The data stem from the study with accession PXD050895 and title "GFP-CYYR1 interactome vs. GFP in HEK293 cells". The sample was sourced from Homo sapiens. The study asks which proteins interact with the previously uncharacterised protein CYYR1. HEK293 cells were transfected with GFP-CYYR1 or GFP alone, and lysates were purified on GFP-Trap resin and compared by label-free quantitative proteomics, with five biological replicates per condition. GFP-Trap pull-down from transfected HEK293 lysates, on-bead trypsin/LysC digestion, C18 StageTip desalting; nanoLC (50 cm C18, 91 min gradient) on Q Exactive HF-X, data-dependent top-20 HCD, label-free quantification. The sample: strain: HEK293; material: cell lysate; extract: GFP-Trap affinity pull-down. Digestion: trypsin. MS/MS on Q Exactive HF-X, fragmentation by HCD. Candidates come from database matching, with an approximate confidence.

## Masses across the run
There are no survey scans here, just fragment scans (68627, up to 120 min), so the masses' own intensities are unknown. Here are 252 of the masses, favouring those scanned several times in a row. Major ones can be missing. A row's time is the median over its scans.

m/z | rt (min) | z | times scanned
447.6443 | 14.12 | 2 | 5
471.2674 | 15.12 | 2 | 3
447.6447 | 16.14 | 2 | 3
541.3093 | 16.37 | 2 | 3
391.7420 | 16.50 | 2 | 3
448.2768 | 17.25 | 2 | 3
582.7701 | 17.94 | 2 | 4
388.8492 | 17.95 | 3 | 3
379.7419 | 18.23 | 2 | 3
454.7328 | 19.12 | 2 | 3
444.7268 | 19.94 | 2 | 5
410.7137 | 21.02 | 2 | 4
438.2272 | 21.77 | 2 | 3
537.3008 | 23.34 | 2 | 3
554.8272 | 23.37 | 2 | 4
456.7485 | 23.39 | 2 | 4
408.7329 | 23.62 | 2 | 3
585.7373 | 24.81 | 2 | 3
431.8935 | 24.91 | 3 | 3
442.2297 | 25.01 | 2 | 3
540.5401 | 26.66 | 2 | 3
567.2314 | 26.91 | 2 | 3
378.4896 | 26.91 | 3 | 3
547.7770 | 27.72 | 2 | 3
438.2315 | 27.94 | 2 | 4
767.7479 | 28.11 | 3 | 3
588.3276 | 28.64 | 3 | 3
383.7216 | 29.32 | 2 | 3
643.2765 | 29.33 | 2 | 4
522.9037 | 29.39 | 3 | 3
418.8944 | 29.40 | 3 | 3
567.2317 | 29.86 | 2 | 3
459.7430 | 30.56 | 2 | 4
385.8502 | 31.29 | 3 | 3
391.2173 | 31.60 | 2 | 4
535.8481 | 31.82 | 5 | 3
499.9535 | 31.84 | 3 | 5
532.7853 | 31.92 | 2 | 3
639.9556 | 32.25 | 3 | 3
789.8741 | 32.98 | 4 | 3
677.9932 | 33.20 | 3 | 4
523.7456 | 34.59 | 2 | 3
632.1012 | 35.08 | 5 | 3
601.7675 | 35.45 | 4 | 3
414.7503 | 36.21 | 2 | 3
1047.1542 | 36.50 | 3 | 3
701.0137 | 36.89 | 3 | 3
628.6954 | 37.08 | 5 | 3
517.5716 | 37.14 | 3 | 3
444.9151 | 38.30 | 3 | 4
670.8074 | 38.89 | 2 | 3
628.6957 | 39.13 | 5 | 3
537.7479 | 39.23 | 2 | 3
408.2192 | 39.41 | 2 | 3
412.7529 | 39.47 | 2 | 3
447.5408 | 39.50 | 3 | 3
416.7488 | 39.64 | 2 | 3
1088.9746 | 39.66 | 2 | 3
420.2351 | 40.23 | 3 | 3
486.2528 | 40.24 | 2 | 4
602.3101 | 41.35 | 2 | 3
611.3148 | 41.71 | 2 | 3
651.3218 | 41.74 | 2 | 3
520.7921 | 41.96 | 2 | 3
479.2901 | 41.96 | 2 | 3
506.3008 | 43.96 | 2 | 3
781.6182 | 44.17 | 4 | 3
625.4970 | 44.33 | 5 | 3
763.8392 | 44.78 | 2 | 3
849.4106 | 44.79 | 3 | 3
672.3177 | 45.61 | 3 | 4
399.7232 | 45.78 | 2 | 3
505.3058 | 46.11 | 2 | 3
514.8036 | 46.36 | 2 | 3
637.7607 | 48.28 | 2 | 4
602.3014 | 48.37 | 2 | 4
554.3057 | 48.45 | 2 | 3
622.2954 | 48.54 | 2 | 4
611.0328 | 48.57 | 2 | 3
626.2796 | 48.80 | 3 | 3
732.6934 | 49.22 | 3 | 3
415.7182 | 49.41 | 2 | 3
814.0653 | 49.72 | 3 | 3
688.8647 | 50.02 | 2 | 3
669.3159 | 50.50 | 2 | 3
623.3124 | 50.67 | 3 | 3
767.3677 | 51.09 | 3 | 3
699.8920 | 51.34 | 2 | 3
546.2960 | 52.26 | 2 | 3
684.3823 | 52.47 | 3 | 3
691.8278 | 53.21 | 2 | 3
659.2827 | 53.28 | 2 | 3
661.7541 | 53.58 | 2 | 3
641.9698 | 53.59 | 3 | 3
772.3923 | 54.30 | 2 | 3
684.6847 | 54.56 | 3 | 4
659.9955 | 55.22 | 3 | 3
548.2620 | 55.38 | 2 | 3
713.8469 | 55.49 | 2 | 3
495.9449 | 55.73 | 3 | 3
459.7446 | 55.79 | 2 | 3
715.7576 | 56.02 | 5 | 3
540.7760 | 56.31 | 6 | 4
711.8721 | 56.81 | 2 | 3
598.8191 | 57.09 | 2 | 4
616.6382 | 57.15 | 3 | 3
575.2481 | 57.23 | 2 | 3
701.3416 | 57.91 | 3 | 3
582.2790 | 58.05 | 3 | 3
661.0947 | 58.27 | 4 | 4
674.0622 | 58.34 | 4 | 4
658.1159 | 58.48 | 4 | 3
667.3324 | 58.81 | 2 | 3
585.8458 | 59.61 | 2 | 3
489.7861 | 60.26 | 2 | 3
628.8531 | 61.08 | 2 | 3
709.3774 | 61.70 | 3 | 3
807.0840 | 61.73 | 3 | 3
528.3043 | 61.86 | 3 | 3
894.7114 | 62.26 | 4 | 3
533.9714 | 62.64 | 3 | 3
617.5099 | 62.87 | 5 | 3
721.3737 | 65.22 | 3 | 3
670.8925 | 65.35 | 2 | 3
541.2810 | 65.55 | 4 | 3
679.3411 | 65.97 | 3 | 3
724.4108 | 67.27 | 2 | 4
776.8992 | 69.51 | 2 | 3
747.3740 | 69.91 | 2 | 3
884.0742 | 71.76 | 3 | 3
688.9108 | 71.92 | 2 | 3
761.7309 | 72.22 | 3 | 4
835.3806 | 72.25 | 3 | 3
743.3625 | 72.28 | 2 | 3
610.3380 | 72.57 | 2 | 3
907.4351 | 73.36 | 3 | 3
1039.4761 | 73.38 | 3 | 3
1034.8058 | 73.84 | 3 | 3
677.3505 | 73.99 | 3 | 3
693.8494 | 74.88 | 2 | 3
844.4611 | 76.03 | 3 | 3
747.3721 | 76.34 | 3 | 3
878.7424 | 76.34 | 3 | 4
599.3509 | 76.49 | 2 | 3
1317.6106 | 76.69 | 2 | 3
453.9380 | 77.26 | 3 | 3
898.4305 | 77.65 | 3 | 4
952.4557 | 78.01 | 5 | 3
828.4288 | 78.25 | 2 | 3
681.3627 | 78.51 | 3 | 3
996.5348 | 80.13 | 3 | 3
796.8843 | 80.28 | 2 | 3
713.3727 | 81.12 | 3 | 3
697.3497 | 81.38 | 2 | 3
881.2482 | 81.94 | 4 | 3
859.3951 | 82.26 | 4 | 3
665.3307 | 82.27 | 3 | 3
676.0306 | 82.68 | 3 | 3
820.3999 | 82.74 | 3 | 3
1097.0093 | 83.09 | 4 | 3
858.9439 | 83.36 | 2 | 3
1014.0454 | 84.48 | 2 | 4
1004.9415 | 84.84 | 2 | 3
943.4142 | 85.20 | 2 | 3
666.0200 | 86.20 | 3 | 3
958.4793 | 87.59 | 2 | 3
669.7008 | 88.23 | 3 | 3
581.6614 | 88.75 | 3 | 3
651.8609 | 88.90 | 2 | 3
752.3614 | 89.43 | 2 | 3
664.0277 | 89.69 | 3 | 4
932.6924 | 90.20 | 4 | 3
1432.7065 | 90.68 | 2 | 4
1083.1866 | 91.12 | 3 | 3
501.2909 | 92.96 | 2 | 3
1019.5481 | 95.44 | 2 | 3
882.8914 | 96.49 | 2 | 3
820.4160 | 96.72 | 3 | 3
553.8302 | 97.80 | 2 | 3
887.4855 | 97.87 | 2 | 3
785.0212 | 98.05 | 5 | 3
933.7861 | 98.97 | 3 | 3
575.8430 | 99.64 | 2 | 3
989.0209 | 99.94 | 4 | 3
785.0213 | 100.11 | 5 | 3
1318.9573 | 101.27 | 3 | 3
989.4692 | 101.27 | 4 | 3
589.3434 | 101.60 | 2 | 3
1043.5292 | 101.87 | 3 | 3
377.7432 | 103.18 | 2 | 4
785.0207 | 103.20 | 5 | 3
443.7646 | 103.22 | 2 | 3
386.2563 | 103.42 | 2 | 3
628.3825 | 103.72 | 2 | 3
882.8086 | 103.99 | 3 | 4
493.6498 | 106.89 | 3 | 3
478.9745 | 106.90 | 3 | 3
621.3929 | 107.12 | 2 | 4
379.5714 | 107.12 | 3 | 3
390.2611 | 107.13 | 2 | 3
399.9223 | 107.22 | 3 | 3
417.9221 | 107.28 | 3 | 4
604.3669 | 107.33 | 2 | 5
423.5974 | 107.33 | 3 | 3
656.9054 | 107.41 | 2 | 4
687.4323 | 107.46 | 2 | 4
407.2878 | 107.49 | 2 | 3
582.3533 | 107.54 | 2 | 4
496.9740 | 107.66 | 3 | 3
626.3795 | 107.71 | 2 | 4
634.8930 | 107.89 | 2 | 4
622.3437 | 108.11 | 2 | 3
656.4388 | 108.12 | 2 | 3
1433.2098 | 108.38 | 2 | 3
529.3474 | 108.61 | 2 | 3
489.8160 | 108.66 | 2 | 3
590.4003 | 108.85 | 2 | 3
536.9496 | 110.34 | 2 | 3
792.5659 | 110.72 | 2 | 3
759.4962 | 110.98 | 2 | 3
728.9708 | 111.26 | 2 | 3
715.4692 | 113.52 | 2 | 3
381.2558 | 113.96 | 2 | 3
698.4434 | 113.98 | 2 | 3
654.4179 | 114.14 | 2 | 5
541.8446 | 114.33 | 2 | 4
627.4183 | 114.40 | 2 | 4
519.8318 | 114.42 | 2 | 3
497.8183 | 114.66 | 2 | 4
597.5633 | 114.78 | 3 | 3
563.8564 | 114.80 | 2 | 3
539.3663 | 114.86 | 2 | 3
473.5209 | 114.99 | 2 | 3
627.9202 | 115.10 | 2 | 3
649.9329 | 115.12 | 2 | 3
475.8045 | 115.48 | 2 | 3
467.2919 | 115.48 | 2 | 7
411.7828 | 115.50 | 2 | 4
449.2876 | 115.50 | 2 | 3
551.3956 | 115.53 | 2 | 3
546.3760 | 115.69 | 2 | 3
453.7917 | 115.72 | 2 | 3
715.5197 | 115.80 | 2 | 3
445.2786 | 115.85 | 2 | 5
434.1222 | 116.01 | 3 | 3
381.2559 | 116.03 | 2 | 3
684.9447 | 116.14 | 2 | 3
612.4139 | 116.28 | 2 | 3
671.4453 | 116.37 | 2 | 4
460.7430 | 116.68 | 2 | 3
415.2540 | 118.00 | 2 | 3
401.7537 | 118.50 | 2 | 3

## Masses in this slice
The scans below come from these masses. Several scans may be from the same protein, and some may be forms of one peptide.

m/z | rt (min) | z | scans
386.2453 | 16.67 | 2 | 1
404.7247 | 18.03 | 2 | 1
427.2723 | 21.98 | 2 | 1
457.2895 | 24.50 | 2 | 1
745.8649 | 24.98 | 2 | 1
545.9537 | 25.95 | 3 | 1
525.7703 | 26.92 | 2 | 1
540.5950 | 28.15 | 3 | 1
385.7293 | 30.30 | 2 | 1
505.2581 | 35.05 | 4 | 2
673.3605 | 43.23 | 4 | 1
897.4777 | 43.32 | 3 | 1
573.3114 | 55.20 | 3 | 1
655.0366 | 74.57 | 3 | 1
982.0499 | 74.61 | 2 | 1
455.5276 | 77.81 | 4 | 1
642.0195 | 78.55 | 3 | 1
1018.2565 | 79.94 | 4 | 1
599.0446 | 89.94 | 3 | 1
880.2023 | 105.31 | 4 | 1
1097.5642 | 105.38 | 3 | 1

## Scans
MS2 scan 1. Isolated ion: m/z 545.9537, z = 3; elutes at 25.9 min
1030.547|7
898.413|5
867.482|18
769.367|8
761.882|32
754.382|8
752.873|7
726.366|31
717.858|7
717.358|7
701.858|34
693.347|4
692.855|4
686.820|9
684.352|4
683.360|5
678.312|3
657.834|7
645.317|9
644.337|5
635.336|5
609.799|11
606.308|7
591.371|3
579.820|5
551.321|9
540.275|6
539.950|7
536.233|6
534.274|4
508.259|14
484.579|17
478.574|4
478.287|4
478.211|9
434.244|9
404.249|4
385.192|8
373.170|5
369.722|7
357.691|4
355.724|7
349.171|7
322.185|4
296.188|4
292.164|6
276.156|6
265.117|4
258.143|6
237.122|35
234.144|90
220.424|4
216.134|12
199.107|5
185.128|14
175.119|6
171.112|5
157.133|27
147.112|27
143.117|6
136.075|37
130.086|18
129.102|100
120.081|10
Sequence: LAHRLFEYKEDSK
Conf.: 99%
From: Glutathione reductase, mitochondrial (GSR, P00390)
Annotated peaks: 147.11 y1, 234.14 y2, 349.17 y3, 478.21 y4, 606.31 y5, 769.37 y6, 385.19 y6^2, 898.41 y7, 657.83 y10^2, 726.37 y11^2, 484.58 y11^3, 761.88 y12^2, 508.26 y12^3, 185.13 b2, 322.19 b3, 478.29 b4, 591.37 b5, 296.19 b5^2, 369.72 b6^2, 867.48 b7, 434.24 b7^2, 1030.55 b8, 579.82 b9^2, 644.34 b10^2, 701.86 b11^2, 129.10 y1-H2O, 130.09 y1-NH3, 216.13 y2-H2O, 717.36 y11-H2O^2, 717.86 y11-NH3^2, 752.87 y12-H2O^2, 635.34 b10-H2O^2, 692.86 b11-H2O^2, 693.35 b11-NH3^2, 157.13 a2, 539.95 p-H2O^3, 540.28 p-NH3^3, 258.14 KE internal, 292.16 YK internal, 373.17 KED internal, 536.23 YKED internal, 120.08 imm F, 136.08 imm Y

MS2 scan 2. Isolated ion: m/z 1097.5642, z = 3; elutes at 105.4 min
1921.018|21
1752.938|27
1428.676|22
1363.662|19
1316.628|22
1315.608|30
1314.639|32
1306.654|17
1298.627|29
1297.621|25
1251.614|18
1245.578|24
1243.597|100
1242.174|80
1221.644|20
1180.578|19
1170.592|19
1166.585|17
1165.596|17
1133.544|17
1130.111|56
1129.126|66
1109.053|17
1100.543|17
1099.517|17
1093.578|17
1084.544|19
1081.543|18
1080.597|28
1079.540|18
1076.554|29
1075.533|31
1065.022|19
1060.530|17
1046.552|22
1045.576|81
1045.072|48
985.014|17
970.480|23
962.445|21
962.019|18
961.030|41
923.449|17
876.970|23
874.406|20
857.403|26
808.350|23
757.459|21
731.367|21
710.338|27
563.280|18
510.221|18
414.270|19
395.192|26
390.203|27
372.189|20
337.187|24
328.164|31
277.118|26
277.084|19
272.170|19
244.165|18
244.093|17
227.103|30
Sequence: EFLAAM[Oxidation]EPEPAPAPAPEEWLDILGNGLLRK
Conf.: 90%
From: Peptidyl-prolyl cis-trans isomerase FKBP8 (FKBP8, Q14318)
Annotated peaks: 757.46 y7, 1752.94 y15, 876.97 y15^2, 1921.02 y17, 961.03 y17^2, 1045.07 y19^2, 1080.60 y20^2, 1129.13 y21^2, 1242.17 y23^2, 277.12 b2, 390.20 b3, 808.35 b7, 372.19 b3-H2O, 337.19 PAPA internal, 395.19 PEPA internal, 563.28 PEPAPA internal, 1045.58 y19^2 iso1

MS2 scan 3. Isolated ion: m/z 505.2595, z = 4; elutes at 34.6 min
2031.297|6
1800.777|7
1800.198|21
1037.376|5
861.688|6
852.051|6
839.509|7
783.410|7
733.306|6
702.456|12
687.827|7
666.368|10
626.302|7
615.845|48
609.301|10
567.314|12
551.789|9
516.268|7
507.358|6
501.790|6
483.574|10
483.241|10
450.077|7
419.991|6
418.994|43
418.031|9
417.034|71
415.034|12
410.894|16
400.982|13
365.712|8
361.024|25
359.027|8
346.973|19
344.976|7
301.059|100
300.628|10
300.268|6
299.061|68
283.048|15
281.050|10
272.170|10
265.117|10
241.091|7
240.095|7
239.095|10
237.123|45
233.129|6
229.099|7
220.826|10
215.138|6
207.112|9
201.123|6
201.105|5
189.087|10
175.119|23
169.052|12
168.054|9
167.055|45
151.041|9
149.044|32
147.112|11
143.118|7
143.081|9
Sequence: TYSTSFTPMYHAVTKRK
Conf.: 99%
From: Glutathione reductase, mitochondrial (GSR, P00390)
Annotated peaks: 147.11 y1, 702.46 y6, 839.51 y7, 501.79 y8^2, 567.31 y9^2, 615.85 y10^2, 410.89 y10^3, 666.37 y11^2, 783.41 y13^2, 265.12 b2, 237.12 a2

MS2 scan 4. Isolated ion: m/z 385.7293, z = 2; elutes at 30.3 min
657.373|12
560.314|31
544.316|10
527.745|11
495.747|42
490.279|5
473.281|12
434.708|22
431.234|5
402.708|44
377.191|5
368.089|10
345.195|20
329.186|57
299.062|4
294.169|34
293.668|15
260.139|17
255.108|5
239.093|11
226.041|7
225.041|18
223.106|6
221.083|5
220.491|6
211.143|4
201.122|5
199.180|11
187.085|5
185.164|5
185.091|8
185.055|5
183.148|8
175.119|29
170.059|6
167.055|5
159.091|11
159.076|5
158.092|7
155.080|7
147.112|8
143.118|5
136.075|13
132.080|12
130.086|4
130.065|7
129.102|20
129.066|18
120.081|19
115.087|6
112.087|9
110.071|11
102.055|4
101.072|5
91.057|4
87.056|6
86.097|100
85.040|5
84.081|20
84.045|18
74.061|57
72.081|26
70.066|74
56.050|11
Sequence: LPSALNR
Conf.: 95%
From: CREB-regulated transcription coactivator 2 (CRTC2, Q53ET0)
Annotated peaks: 175.12 y1, 473.28 y4, 560.31 y5, 329.19 y6^2, 211.14 b2, 158.09 y1-NH3, 183.15 a2, 70.07 imm P, 86.10 imm L/I, 87.06 imm N, 112.09 imm R-NH3

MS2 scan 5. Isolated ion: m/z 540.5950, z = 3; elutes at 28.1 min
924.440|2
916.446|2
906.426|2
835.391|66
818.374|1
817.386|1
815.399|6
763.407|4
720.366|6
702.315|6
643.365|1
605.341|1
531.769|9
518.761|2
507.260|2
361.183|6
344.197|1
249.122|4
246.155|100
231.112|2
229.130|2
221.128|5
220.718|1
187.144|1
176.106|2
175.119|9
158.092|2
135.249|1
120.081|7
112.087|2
Sequence: HDGASSDGHLAHIFR
Conf.: 60%
Other candidates: something unlisted - 40%
From: Nuclear prelamin A recognition factor (NARF, Q9UHQ1), if the peptide is right
Annotated peaks: 175.12 y1, 643.37 y5, 158.09 y1-NH3, 112.09 imm R-NH3, 120.08 imm F

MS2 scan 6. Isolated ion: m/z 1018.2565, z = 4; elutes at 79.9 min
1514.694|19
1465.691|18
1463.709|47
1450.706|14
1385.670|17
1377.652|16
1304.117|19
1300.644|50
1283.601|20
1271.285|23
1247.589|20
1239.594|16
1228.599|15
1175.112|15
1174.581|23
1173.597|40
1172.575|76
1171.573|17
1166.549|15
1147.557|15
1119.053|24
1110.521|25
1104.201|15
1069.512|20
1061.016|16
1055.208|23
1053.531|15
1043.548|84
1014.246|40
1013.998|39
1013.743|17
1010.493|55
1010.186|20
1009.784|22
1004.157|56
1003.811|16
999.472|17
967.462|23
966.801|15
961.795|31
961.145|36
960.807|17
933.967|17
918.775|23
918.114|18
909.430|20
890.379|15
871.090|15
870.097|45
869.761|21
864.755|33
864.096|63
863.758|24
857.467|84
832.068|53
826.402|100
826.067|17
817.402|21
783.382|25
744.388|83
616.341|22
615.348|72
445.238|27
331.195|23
Sequence: QMEGIYADIPVRRPESSAHVQELYQEWLEGINSPK
Conf.: 90%
From: Nuclear prelamin A recognition factor (NARF, Q9UHQ1)
Annotated peaks: 331.20 y3, 445.24 y4, 615.35 y6, 744.39 y7, 857.47 y8, 1043.55 y9, 1172.58 y10, 1300.64 y11, 1463.71 y12, 1069.51 b19^2, 1119.05 b20^2, 1247.59 b22^2, 832.07 b22^3, 869.76 b23^3, 1385.67 b24^2, 966.80 b25^3, 1171.57 b30^3, 1283.60 y11-NH3, 890.38 b8-H2O, 1061.02 b19-NH3^2, 1110.52 b20-NH3^2, 1174.58 b21-NH3^2, 1013.74 p-H2O^4, 1014.00 p-NH3^4, 870.10 b23^3 iso1, 1014.25 p-NH3^4 iso1

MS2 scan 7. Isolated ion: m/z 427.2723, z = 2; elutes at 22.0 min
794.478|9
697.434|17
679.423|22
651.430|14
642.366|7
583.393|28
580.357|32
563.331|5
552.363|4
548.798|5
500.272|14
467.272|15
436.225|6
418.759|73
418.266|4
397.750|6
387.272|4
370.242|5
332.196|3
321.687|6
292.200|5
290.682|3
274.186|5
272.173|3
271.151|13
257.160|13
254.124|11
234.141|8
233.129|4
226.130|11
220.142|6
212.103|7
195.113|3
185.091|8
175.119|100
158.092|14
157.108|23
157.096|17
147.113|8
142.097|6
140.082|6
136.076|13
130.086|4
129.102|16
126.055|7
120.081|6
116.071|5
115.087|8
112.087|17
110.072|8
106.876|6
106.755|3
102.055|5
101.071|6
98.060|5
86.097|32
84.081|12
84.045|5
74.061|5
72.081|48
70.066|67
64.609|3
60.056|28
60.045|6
Sequence: RNPVLVR
Conf.: 95%
From: Large ribosomal subunit protein eL6 (RPL6, Q02878)
Annotated peaks: 175.12 y1, 274.19 y2, 387.27 y3, 583.39 y5, 292.20 y5^2, 697.43 y6, 271.15 b2, 467.27 b4, 234.14 b4^2, 580.36 b5, 290.68 b5^2, 679.42 b6, 157.11 y1-H2O, 158.09 y1-NH3, 257.16 y2-NH3, 370.24 y3-NH3, 254.12 b2-NH3, 563.33 b5-NH3, 552.36 a5, 651.43 a6, 418.27 p-H2O^2, 418.76 p-NH3^2, 212.10 NP internal, 70.07 imm P, 72.08 imm V, 86.10 imm L/I, 112.09 imm R-NH3

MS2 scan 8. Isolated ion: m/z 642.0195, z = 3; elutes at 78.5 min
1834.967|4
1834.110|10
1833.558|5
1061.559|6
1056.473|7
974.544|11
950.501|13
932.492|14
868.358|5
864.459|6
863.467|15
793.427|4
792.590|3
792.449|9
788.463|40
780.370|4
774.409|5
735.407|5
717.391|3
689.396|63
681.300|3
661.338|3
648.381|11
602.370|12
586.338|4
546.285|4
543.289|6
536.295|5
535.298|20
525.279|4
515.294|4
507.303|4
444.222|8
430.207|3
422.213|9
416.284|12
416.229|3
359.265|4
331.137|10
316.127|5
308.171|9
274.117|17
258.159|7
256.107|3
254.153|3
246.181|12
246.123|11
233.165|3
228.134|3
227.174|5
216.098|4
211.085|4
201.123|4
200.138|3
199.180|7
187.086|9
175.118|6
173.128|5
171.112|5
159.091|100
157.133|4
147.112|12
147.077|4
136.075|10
Sequence: VAHNILSGASWVSWGLVK
Conf.: 99%
From: Spartin (SPART, Q8N0X7)
Annotated peaks: 147.11 y1, 246.18 y2, 359.27 y3, 416.28 y4, 602.37 y5, 689.40 y6, 788.46 y7, 974.54 y8, 171.11 b2, 308.17 b3, 422.21 b4, 535.30 b5, 648.38 b6, 735.41 b7, 863.47 b9, 950.50 b10, 932.49 b10-H2O, 507.30 a5, 173.13 LS-CO internal, 199.18 IL-CO internal, 200.14 NI-CO internal, 201.12 LS internal, 216.10 SGA internal, 227.17 IL internal, 228.13 NI internal, 246.12 SW-CO internal, 256.11 SW-H2O internal, 274.12 SW internal, 331.14 SWG internal, 430.21 VSWG internal, 444.22 ASWV internal, 159.09 imm W

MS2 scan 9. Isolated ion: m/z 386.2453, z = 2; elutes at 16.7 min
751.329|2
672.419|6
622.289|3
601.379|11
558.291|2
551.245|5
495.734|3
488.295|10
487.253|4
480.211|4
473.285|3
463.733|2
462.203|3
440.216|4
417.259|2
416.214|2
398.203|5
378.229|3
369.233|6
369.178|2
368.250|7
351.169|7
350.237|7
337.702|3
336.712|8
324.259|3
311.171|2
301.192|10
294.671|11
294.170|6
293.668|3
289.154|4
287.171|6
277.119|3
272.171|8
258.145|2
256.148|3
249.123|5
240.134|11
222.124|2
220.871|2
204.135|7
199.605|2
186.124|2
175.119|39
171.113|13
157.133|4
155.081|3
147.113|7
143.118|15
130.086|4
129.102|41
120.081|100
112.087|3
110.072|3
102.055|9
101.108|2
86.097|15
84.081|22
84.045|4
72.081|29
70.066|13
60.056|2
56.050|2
Sequence: VALANRK
Conf.: 99%
From: Peptidyl-prolyl cis-trans isomerase FKBP8 (FKBP8, Q14318)
Annotated peaks: 147.11 y1, 417.26 y3, 488.30 y4, 601.38 y5, 301.19 y5^2, 672.42 y6, 336.71 y6^2, 171.11 b2, 129.10 y1-H2O, 130.09 y1-NH3, 143.12 a2, 72.08 imm V, 84.08 imm K-NH3, 86.10 imm L/I, 101.11 imm K, 112.09 imm R-NH3
Apparently also in the isolation window: FEKEAAEM[Oxidation]GK (3+, m/z 385.85): 204.14 y2, 277.12 b2, 351.17 y3, 480.21 y4, 622.29 y6, 751.33 y7

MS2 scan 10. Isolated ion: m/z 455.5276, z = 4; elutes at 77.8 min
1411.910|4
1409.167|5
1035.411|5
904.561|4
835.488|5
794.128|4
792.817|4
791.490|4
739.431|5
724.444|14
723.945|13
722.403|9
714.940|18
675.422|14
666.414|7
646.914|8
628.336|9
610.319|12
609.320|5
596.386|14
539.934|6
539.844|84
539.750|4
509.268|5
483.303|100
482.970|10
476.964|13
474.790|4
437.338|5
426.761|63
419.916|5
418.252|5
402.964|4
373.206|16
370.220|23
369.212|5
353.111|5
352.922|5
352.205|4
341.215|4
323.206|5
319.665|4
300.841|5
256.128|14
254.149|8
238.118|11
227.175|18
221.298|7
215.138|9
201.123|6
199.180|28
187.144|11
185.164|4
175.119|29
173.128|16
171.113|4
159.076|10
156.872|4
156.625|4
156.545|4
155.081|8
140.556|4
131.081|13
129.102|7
Sequence: ASITPGTILIILTGRHR
Conf.: 99%
From: Large ribosomal subunit protein eL6 (RPL6, Q02878)
Annotated peaks: 175.12 y1, 739.43 y6, 370.22 y6^2, 426.76 y7^2, 483.30 y8^2, 539.84 y9^2, 596.39 y10^2, 646.91 y11^2, 675.42 y12^2, 723.95 y13^2, 482.97 y13^3, 159.08 b2, 373.21 b4, 628.34 b7, 609.32 y5-NH3, 722.40 y6-NH3, 835.49 y7-NH3, 418.25 y7-NH3^2, 474.79 y8-NH3^2, 666.41 y12-H2O^2, 714.94 y13-H2O^2, 254.15 b3-H2O, 509.27 b6-H2O, 610.32 b7-H2O, 131.08 a2, 155.08 PG internal, 173.13 SI-CO internal, 187.14 IT-CO internal, 199.18 IL-CO internal, 201.12 SI internal, 215.14 IT internal, 227.18 IL internal, 238.12 TPG-H2O internal, 256.13 TPG internal, 369.21 ITPG internal, 724.44 y13^2 iso1

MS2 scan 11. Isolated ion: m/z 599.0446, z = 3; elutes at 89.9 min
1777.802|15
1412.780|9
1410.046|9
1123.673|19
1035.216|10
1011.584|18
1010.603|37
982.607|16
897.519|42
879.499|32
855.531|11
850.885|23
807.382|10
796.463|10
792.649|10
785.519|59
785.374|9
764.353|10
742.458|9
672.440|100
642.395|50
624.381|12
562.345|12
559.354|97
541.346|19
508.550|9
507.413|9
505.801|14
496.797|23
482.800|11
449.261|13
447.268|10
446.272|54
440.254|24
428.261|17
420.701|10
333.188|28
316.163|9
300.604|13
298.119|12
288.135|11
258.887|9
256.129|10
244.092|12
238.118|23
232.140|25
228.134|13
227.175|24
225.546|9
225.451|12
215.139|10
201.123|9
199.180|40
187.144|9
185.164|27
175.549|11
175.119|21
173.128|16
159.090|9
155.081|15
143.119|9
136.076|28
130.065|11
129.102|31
Sequence: LRASITPGTILIILTGR
Conf.: 99%
From: Large ribosomal subunit protein eL6 (RPL6, Q02878)
Annotated peaks: 175.12 y1, 232.14 y2, 333.19 y3, 446.27 y4, 559.35 y5, 672.44 y6, 785.52 y7, 428.26 b4, 541.35 b5, 642.40 b6, 796.46 b8, 897.52 b9, 449.26 b9^2, 1010.60 b10, 505.80 b10^2, 1123.67 b11, 562.35 b11^2, 316.16 y3-NH3, 624.38 b6-H2O, 879.50 b9-H2O, 440.25 b9-H2O^2, 496.80 b10-H2O^2, 982.61 a10, 155.08 PG internal, 173.13 SI-CO internal, 187.14 IT-CO internal, 199.18 IL-CO internal, 201.12 SI internal, 215.14 IT internal, 227.18 IL internal, 238.12 TPG-H2O internal, 256.13 TPG internal

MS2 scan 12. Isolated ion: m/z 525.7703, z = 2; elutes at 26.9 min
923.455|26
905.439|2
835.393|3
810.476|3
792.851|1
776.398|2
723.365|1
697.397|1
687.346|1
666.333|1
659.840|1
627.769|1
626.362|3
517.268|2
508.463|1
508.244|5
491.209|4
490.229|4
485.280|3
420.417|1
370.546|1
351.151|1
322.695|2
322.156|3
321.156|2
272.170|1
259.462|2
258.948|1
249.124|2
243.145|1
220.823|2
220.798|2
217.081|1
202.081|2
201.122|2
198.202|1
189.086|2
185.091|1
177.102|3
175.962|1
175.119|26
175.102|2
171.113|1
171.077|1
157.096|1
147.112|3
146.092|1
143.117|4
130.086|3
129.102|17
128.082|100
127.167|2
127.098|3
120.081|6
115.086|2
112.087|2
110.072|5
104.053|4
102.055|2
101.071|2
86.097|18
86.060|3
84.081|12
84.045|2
Sequence: no reliable match

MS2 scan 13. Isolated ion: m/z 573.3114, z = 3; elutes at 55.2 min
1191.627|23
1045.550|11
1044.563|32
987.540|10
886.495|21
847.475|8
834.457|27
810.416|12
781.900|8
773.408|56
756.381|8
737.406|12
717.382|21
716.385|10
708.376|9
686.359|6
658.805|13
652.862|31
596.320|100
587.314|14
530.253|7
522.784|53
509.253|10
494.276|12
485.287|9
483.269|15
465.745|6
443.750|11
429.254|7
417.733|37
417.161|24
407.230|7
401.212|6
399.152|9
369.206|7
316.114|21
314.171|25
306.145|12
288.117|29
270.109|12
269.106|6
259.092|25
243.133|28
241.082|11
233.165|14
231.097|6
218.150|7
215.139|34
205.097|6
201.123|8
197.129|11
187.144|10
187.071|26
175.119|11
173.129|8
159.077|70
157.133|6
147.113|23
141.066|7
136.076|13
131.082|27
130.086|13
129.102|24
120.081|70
Sequence: LEALQESLPPALHGSR
Conf.: 90%
From: Nuclear prelamin A recognition factor (NARF, Q9UHQ1)
Annotated peaks: 175.12 y1, 737.41 y7, 369.21 y7^2, 834.46 y8, 417.73 y8^2, 243.13 b2, 314.17 b3, 215.14 a2
Apparently also in the isolation window: TGEEIFGTIGMRPNAK (3+, m/z 574.30): 147.11 y1, 159.08 b2, 218.15 y2, 288.12 b3, 417.16 b4, 716.39 y6, 773.41 y7, 886.50 y8, 987.54 y9, 1044.56 y10, 1191.63 y11

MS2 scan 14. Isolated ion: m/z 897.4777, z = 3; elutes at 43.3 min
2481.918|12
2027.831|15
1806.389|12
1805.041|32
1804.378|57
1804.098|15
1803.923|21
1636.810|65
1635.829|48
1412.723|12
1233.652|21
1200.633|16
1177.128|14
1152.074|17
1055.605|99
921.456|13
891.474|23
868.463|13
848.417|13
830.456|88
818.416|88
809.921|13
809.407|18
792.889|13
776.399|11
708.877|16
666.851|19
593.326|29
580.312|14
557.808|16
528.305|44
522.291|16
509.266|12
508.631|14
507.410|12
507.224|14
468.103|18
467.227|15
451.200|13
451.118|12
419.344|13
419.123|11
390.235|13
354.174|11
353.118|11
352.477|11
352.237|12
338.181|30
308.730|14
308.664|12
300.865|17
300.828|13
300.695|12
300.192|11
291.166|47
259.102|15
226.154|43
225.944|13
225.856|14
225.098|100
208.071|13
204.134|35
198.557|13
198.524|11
Sequence: SHIEIIRGHAAFTSDPKPTIEVSGK
Conf.: 99%
From: Glutathione reductase, mitochondrial (GSR, P00390)
Annotated peaks: 204.13 y2, 291.17 y3, 390.24 y4, 830.46 y8, 1055.61 y10, 528.31 y10^2, 1177.13 y22^2, 1233.65 y23^2, 868.46 y24^3, 225.10 b2, 338.18 b3, 467.23 b4, 580.31 b5, 522.29 b9^2, 557.81 b10^2, 593.33 b11^2, 666.85 b12^2, 1635.83 b15, 818.42 b15^2, 1200.63 b22^2, 708.88 b13-NH3^2, 809.41 b15-H2O^2, 891.47 p-H2O^3, 226.15 PK internal

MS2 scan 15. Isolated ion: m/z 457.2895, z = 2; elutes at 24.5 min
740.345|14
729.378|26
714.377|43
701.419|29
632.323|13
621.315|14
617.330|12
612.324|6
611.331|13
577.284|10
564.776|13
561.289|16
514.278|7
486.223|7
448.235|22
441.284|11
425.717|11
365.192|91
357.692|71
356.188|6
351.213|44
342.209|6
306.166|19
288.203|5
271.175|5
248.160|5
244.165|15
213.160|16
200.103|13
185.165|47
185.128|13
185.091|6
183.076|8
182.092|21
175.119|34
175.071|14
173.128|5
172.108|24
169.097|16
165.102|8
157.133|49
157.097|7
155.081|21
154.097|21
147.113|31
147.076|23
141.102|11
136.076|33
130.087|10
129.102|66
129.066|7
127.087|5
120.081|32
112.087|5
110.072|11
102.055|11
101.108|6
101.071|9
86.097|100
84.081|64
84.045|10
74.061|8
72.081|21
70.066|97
Sequence: not identified

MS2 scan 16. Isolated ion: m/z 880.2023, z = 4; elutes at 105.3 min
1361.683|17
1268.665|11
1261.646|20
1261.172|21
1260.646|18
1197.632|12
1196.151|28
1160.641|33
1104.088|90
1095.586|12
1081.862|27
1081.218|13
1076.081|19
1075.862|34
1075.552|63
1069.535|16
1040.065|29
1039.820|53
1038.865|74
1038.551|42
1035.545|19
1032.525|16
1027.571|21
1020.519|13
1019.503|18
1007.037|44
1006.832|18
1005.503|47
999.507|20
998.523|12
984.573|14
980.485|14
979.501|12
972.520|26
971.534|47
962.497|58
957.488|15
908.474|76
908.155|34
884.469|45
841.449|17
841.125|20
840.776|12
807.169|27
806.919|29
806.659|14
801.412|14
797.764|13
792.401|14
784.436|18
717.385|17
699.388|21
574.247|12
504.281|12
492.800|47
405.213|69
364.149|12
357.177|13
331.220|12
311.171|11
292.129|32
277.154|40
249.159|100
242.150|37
Sequence: LYQVEYAMEAIGHAGTCLGILANDGVLLAAERR
Conf.: 99%
From: Proteasome subunit alpha type-4 (PSMA4, P25789)
Annotated peaks: 331.22 y2, 492.80 y9^2, 699.39 y13^2, 784.44 y15^2, 971.53 y19^2, 1007.04 y20^2, 717.39 y21^3, 1104.09 y22^2, 1160.64 y23^2, 1196.15 y24^2, 797.76 y24^3, 1260.65 y25^2, 840.78 y25^3, 884.47 y26^3, 908.16 y27^3, 962.50 y28^3, 1005.50 y29^3, 1038.55 y30^3, 1081.22 y31^3, 277.15 b2, 405.21 b3, 504.28 b4, 998.52 y20-NH3^2, 1095.59 y22-NH3^2, 249.16 a2, 242.15 AIG internal, 292.13 YQ internal, 357.18 QVE internal, 364.15 EYA internal

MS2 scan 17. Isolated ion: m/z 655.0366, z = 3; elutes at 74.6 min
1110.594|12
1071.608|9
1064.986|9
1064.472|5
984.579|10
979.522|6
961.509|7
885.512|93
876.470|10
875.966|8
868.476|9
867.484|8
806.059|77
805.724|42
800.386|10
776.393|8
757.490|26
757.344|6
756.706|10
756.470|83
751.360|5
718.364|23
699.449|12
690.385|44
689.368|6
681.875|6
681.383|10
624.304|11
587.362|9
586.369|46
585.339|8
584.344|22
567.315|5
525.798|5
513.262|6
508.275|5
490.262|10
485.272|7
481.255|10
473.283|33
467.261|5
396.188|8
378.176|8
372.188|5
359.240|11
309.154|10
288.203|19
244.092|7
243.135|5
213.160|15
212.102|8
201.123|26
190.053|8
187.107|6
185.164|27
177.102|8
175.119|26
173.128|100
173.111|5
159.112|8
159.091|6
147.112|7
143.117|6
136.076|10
Sequence: VLKDQPPNSVEGLLNALR
Conf.: 99%
From: CYFIP-related Rac1 interactor B (CYRIB, Q9NUQ9)
Annotated peaks: 175.12 y1, 288.20 y2, 359.24 y3, 473.28 y4, 586.37 y5, 699.45 y6, 756.47 y7, 885.51 y8, 984.58 y9, 1071.61 y10, 690.39 y13^2, 875.97 y16^2, 213.16 b2, 584.34 b5, 681.38 b6, 979.52 b9, 490.26 b9^2, 689.37 b13^2, 868.48 y8-NH3, 681.88 y13-NH3^2, 567.32 b5-NH3, 961.51 b9-H2O, 481.26 b9-H2O^2, 185.16 a2, 159.11 SV-CO internal, 187.11 SV internal, 212.10 PN internal, 244.09 DQ internal, 309.15 PPN internal, 372.19 KDQ internal, 396.19 PPNS internal, 485.27 LKDQ internal, 876.47 y16^2 iso1

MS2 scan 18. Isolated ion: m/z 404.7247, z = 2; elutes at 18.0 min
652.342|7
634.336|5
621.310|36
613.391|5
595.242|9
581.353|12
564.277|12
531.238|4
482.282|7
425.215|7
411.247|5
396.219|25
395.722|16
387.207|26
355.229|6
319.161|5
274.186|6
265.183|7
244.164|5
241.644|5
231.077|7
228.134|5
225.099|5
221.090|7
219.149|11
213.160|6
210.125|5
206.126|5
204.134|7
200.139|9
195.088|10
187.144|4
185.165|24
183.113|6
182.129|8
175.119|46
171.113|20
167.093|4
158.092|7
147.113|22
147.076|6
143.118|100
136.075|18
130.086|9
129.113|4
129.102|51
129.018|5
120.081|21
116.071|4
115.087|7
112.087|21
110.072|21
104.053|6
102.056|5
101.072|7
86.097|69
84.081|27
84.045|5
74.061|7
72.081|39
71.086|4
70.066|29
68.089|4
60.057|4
Sequence: GIGRYSR
Conf.: 90%
From: Large ribosomal subunit protein eL6 (RPL6, Q02878)
Annotated peaks: 175.12 y1, 425.22 y3, 171.11 b2, 228.13 b3, 634.34 b6, 158.09 y1-NH3, 621.31 y5-NH3, 210.13 b3-H2O, 143.12 a2, 200.14 a3, 395.72 p-H2O^2, 86.10 imm L/I, 112.09 imm R-NH3, 129.11 imm R, 136.08 imm Y

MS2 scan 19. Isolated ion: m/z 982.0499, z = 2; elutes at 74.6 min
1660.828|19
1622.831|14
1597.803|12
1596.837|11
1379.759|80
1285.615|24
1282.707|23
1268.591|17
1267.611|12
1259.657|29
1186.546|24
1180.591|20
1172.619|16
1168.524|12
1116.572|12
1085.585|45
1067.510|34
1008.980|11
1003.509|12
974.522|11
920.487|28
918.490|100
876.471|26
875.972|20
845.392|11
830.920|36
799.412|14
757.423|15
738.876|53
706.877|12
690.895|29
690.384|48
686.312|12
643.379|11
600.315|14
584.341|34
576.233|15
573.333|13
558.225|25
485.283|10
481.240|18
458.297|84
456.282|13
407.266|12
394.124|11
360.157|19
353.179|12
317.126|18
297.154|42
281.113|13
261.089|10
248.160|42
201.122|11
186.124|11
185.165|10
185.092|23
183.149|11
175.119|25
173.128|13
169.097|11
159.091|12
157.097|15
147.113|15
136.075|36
Same neutral mass as scan 17, in a different charge state and at about the same time. The peaks in common include scan 17's b5, y1, y13^2 and y16^2.
Sequence: VLKDQPPNSVEGLLNALR
Conf.: 90%
From: CYFIP-related Rac1 interactor B (CYRIB, Q9NUQ9)
Annotated peaks: 175.12 y1, 1282.71 y12, 1379.76 y13, 690.38 y13^2, 1622.83 y15, 875.97 y16^2, 456.28 b4, 584.34 b5, 185.17 a2, 876.47 y16^2 iso1
Apparently also in the isolation window: MGQLGLGNQTDAVPSPAQIM[Oxidation]YNGQPITK (3+, m/z 982.49): 147.11 y1, 248.16 y2, 317.13 b3, 458.30 y4, 600.32 b6, 643.38 y6, 757.42 y7, 920.49 y8, 1067.51 y9, 1186.55 b12, 1285.62 b13, 1660.83 y15

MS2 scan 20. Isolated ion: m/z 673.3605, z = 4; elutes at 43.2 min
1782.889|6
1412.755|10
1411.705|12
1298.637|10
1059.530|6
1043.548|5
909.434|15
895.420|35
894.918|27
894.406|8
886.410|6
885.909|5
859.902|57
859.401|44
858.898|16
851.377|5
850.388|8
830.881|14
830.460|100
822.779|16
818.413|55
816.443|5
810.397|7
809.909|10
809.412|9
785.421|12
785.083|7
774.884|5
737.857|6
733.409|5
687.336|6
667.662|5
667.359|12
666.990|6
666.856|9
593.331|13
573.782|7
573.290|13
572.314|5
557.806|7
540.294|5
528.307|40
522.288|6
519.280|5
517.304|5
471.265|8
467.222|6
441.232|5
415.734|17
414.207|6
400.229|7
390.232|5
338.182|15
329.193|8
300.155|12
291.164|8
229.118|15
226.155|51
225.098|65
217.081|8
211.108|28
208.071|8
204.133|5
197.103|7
The same neutral mass as scan 14, in a different charge state and at about the same time. Shared peaks include scan 14's b11^2, b12^2, b15^2, y2, y3, y4, y8 and y10^2.
Sequence: SHIEIIRGHAAFTSDPKPTIEVSGK
Conf.: 99%
From: Glutathione reductase, mitochondrial (GSR, P00390)
Annotated peaks: 204.13 y2, 291.16 y3, 390.23 y4, 519.28 y5, 733.41 y7, 830.46 y8, 415.73 y8^2, 528.31 y10^2, 785.08 y22^3, 822.78 y23^3, 225.10 b2, 338.18 b3, 467.22 b4, 522.29 b9^2, 557.81 b10^2, 593.33 b11^2, 666.86 b12^2, 818.41 b15^2, 471.27 y9-NH3^2, 809.41 b15-H2O^2, 809.91 b15-NH3^2, 197.10 a2, 211.11 EV-H2O internal, 226.16 PK internal, 229.12 EV internal, 441.23 PTIE internal, 667.36 b12^2 iso1, 785.42 y22^3 iso1

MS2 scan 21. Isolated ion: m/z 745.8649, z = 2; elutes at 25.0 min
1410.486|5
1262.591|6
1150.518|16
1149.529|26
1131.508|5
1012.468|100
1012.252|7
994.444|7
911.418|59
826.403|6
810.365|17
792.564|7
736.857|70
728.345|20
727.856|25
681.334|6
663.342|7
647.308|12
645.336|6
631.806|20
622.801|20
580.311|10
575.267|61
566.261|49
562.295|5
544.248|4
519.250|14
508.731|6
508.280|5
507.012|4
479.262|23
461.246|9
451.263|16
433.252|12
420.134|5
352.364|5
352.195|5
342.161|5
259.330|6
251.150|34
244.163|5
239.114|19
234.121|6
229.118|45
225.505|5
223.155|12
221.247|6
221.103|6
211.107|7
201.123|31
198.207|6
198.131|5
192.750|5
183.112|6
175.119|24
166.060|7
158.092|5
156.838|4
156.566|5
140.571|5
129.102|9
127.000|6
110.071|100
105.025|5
Sequence: EVLHTTYQSQER
Conf.: 99%
From: Nuclear prelamin A recognition factor (NARF, Q9UHQ1)
Annotated peaks: 175.12 y1, 519.25 y4, 647.31 y5, 810.37 y6, 911.42 y7, 1012.47 y8, 1149.53 y9, 575.27 y9^2, 1262.59 y10, 631.81 y10^2, 681.33 y11^2, 229.12 b2, 479.26 b4, 580.31 b5, 158.09 y1-NH3, 994.44 y8-H2O, 1131.51 y9-H2O, 566.26 y9-H2O^2, 622.80 y10-H2O^2, 211.11 b2-H2O, 461.25 b4-H2O, 562.30 b5-H2O, 663.34 b6-H2O, 826.40 b7-H2O, 201.12 a2, 451.26 a4, 736.86 p-H2O^2, 221.10 HT-H2O internal, 223.16 LH-CO internal, 239.11 HT internal, 251.15 LH internal, 352.20 LHT internal, 110.07 imm H

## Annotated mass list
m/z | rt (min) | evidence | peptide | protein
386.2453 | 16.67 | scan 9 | VALANRK | FKBP8
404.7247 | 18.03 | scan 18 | GIGRYSR | RPL6
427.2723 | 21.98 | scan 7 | RNPVLVR | RPL6
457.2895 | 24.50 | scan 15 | unknown | -
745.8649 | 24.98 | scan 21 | EVLHTTYQSQER | NARF
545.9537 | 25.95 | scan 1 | LAHRLFEYKEDSK | GSR
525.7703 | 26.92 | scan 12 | unknown | -
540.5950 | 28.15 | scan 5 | HDGASSDGHLAHIFR (uncertain) | NARF, if the peptide is right
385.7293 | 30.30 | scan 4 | LPSALNR | CRTC2
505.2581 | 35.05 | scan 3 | TYSTSFTPMYHAVTKRK | GSR
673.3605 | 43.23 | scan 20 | SHIEIIRGHAAFTSDPKPTIEVSGK | GSR
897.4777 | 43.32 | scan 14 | SHIEIIRGHAAFTSDPKPTIEVSGK | GSR
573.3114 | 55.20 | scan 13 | LEALQESLPPALHGSR | NARF
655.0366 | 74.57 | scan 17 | VLKDQPPNSVEGLLNALR | CYRIB
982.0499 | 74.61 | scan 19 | VLKDQPPNSVEGLLNALR | CYRIB
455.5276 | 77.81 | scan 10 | ASITPGTILIILTGRHR | RPL6
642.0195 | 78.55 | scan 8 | VAHNILSGASWVSWGLVK | SPART
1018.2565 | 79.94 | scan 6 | QMEGIYADIPVRRPESSAHVQELYQEWLEGINSPK | NARF
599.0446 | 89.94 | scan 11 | LRASITPGTILIILTGR | RPL6
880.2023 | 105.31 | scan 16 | LYQVEYAMEAIGHAGTCLGILANDGVLLAAERR | PSMA4
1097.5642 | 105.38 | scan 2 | EFLAAM[Oxidation]EPEPAPAPAPEEWLDILGNGLLRK | FKBP8

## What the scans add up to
- Scans 1, 3, 14 and 20: 3 peptides of Glutathione reductase, mitochondrial (GSR, P00390). These scans cover residues 165-189, 393-405 and 442-458 of its 522 residues.
- Scans 2 and 9: 2 peptides of Peptidyl-prolyl cis-trans isomerase FKBP8 (FKBP8, Q14318). These scans cover residues 75-104 and 218-224 of its 412 residues.
- Scans 6, 13 and 21: 3 peptides of Nuclear prelamin A recognition factor (NARF, Q9UHQ1). These scans cover residues 233-248, 399-433 and 436-447 of its 456 residues. Scan 5 may belong here too.
- Scans 7, 10, 11 and 18: 4 peptides of Large ribosomal subunit protein eL6 (RPL6, Q02878). These scans cover residues 46-59 and 140-158 of its 288 residues.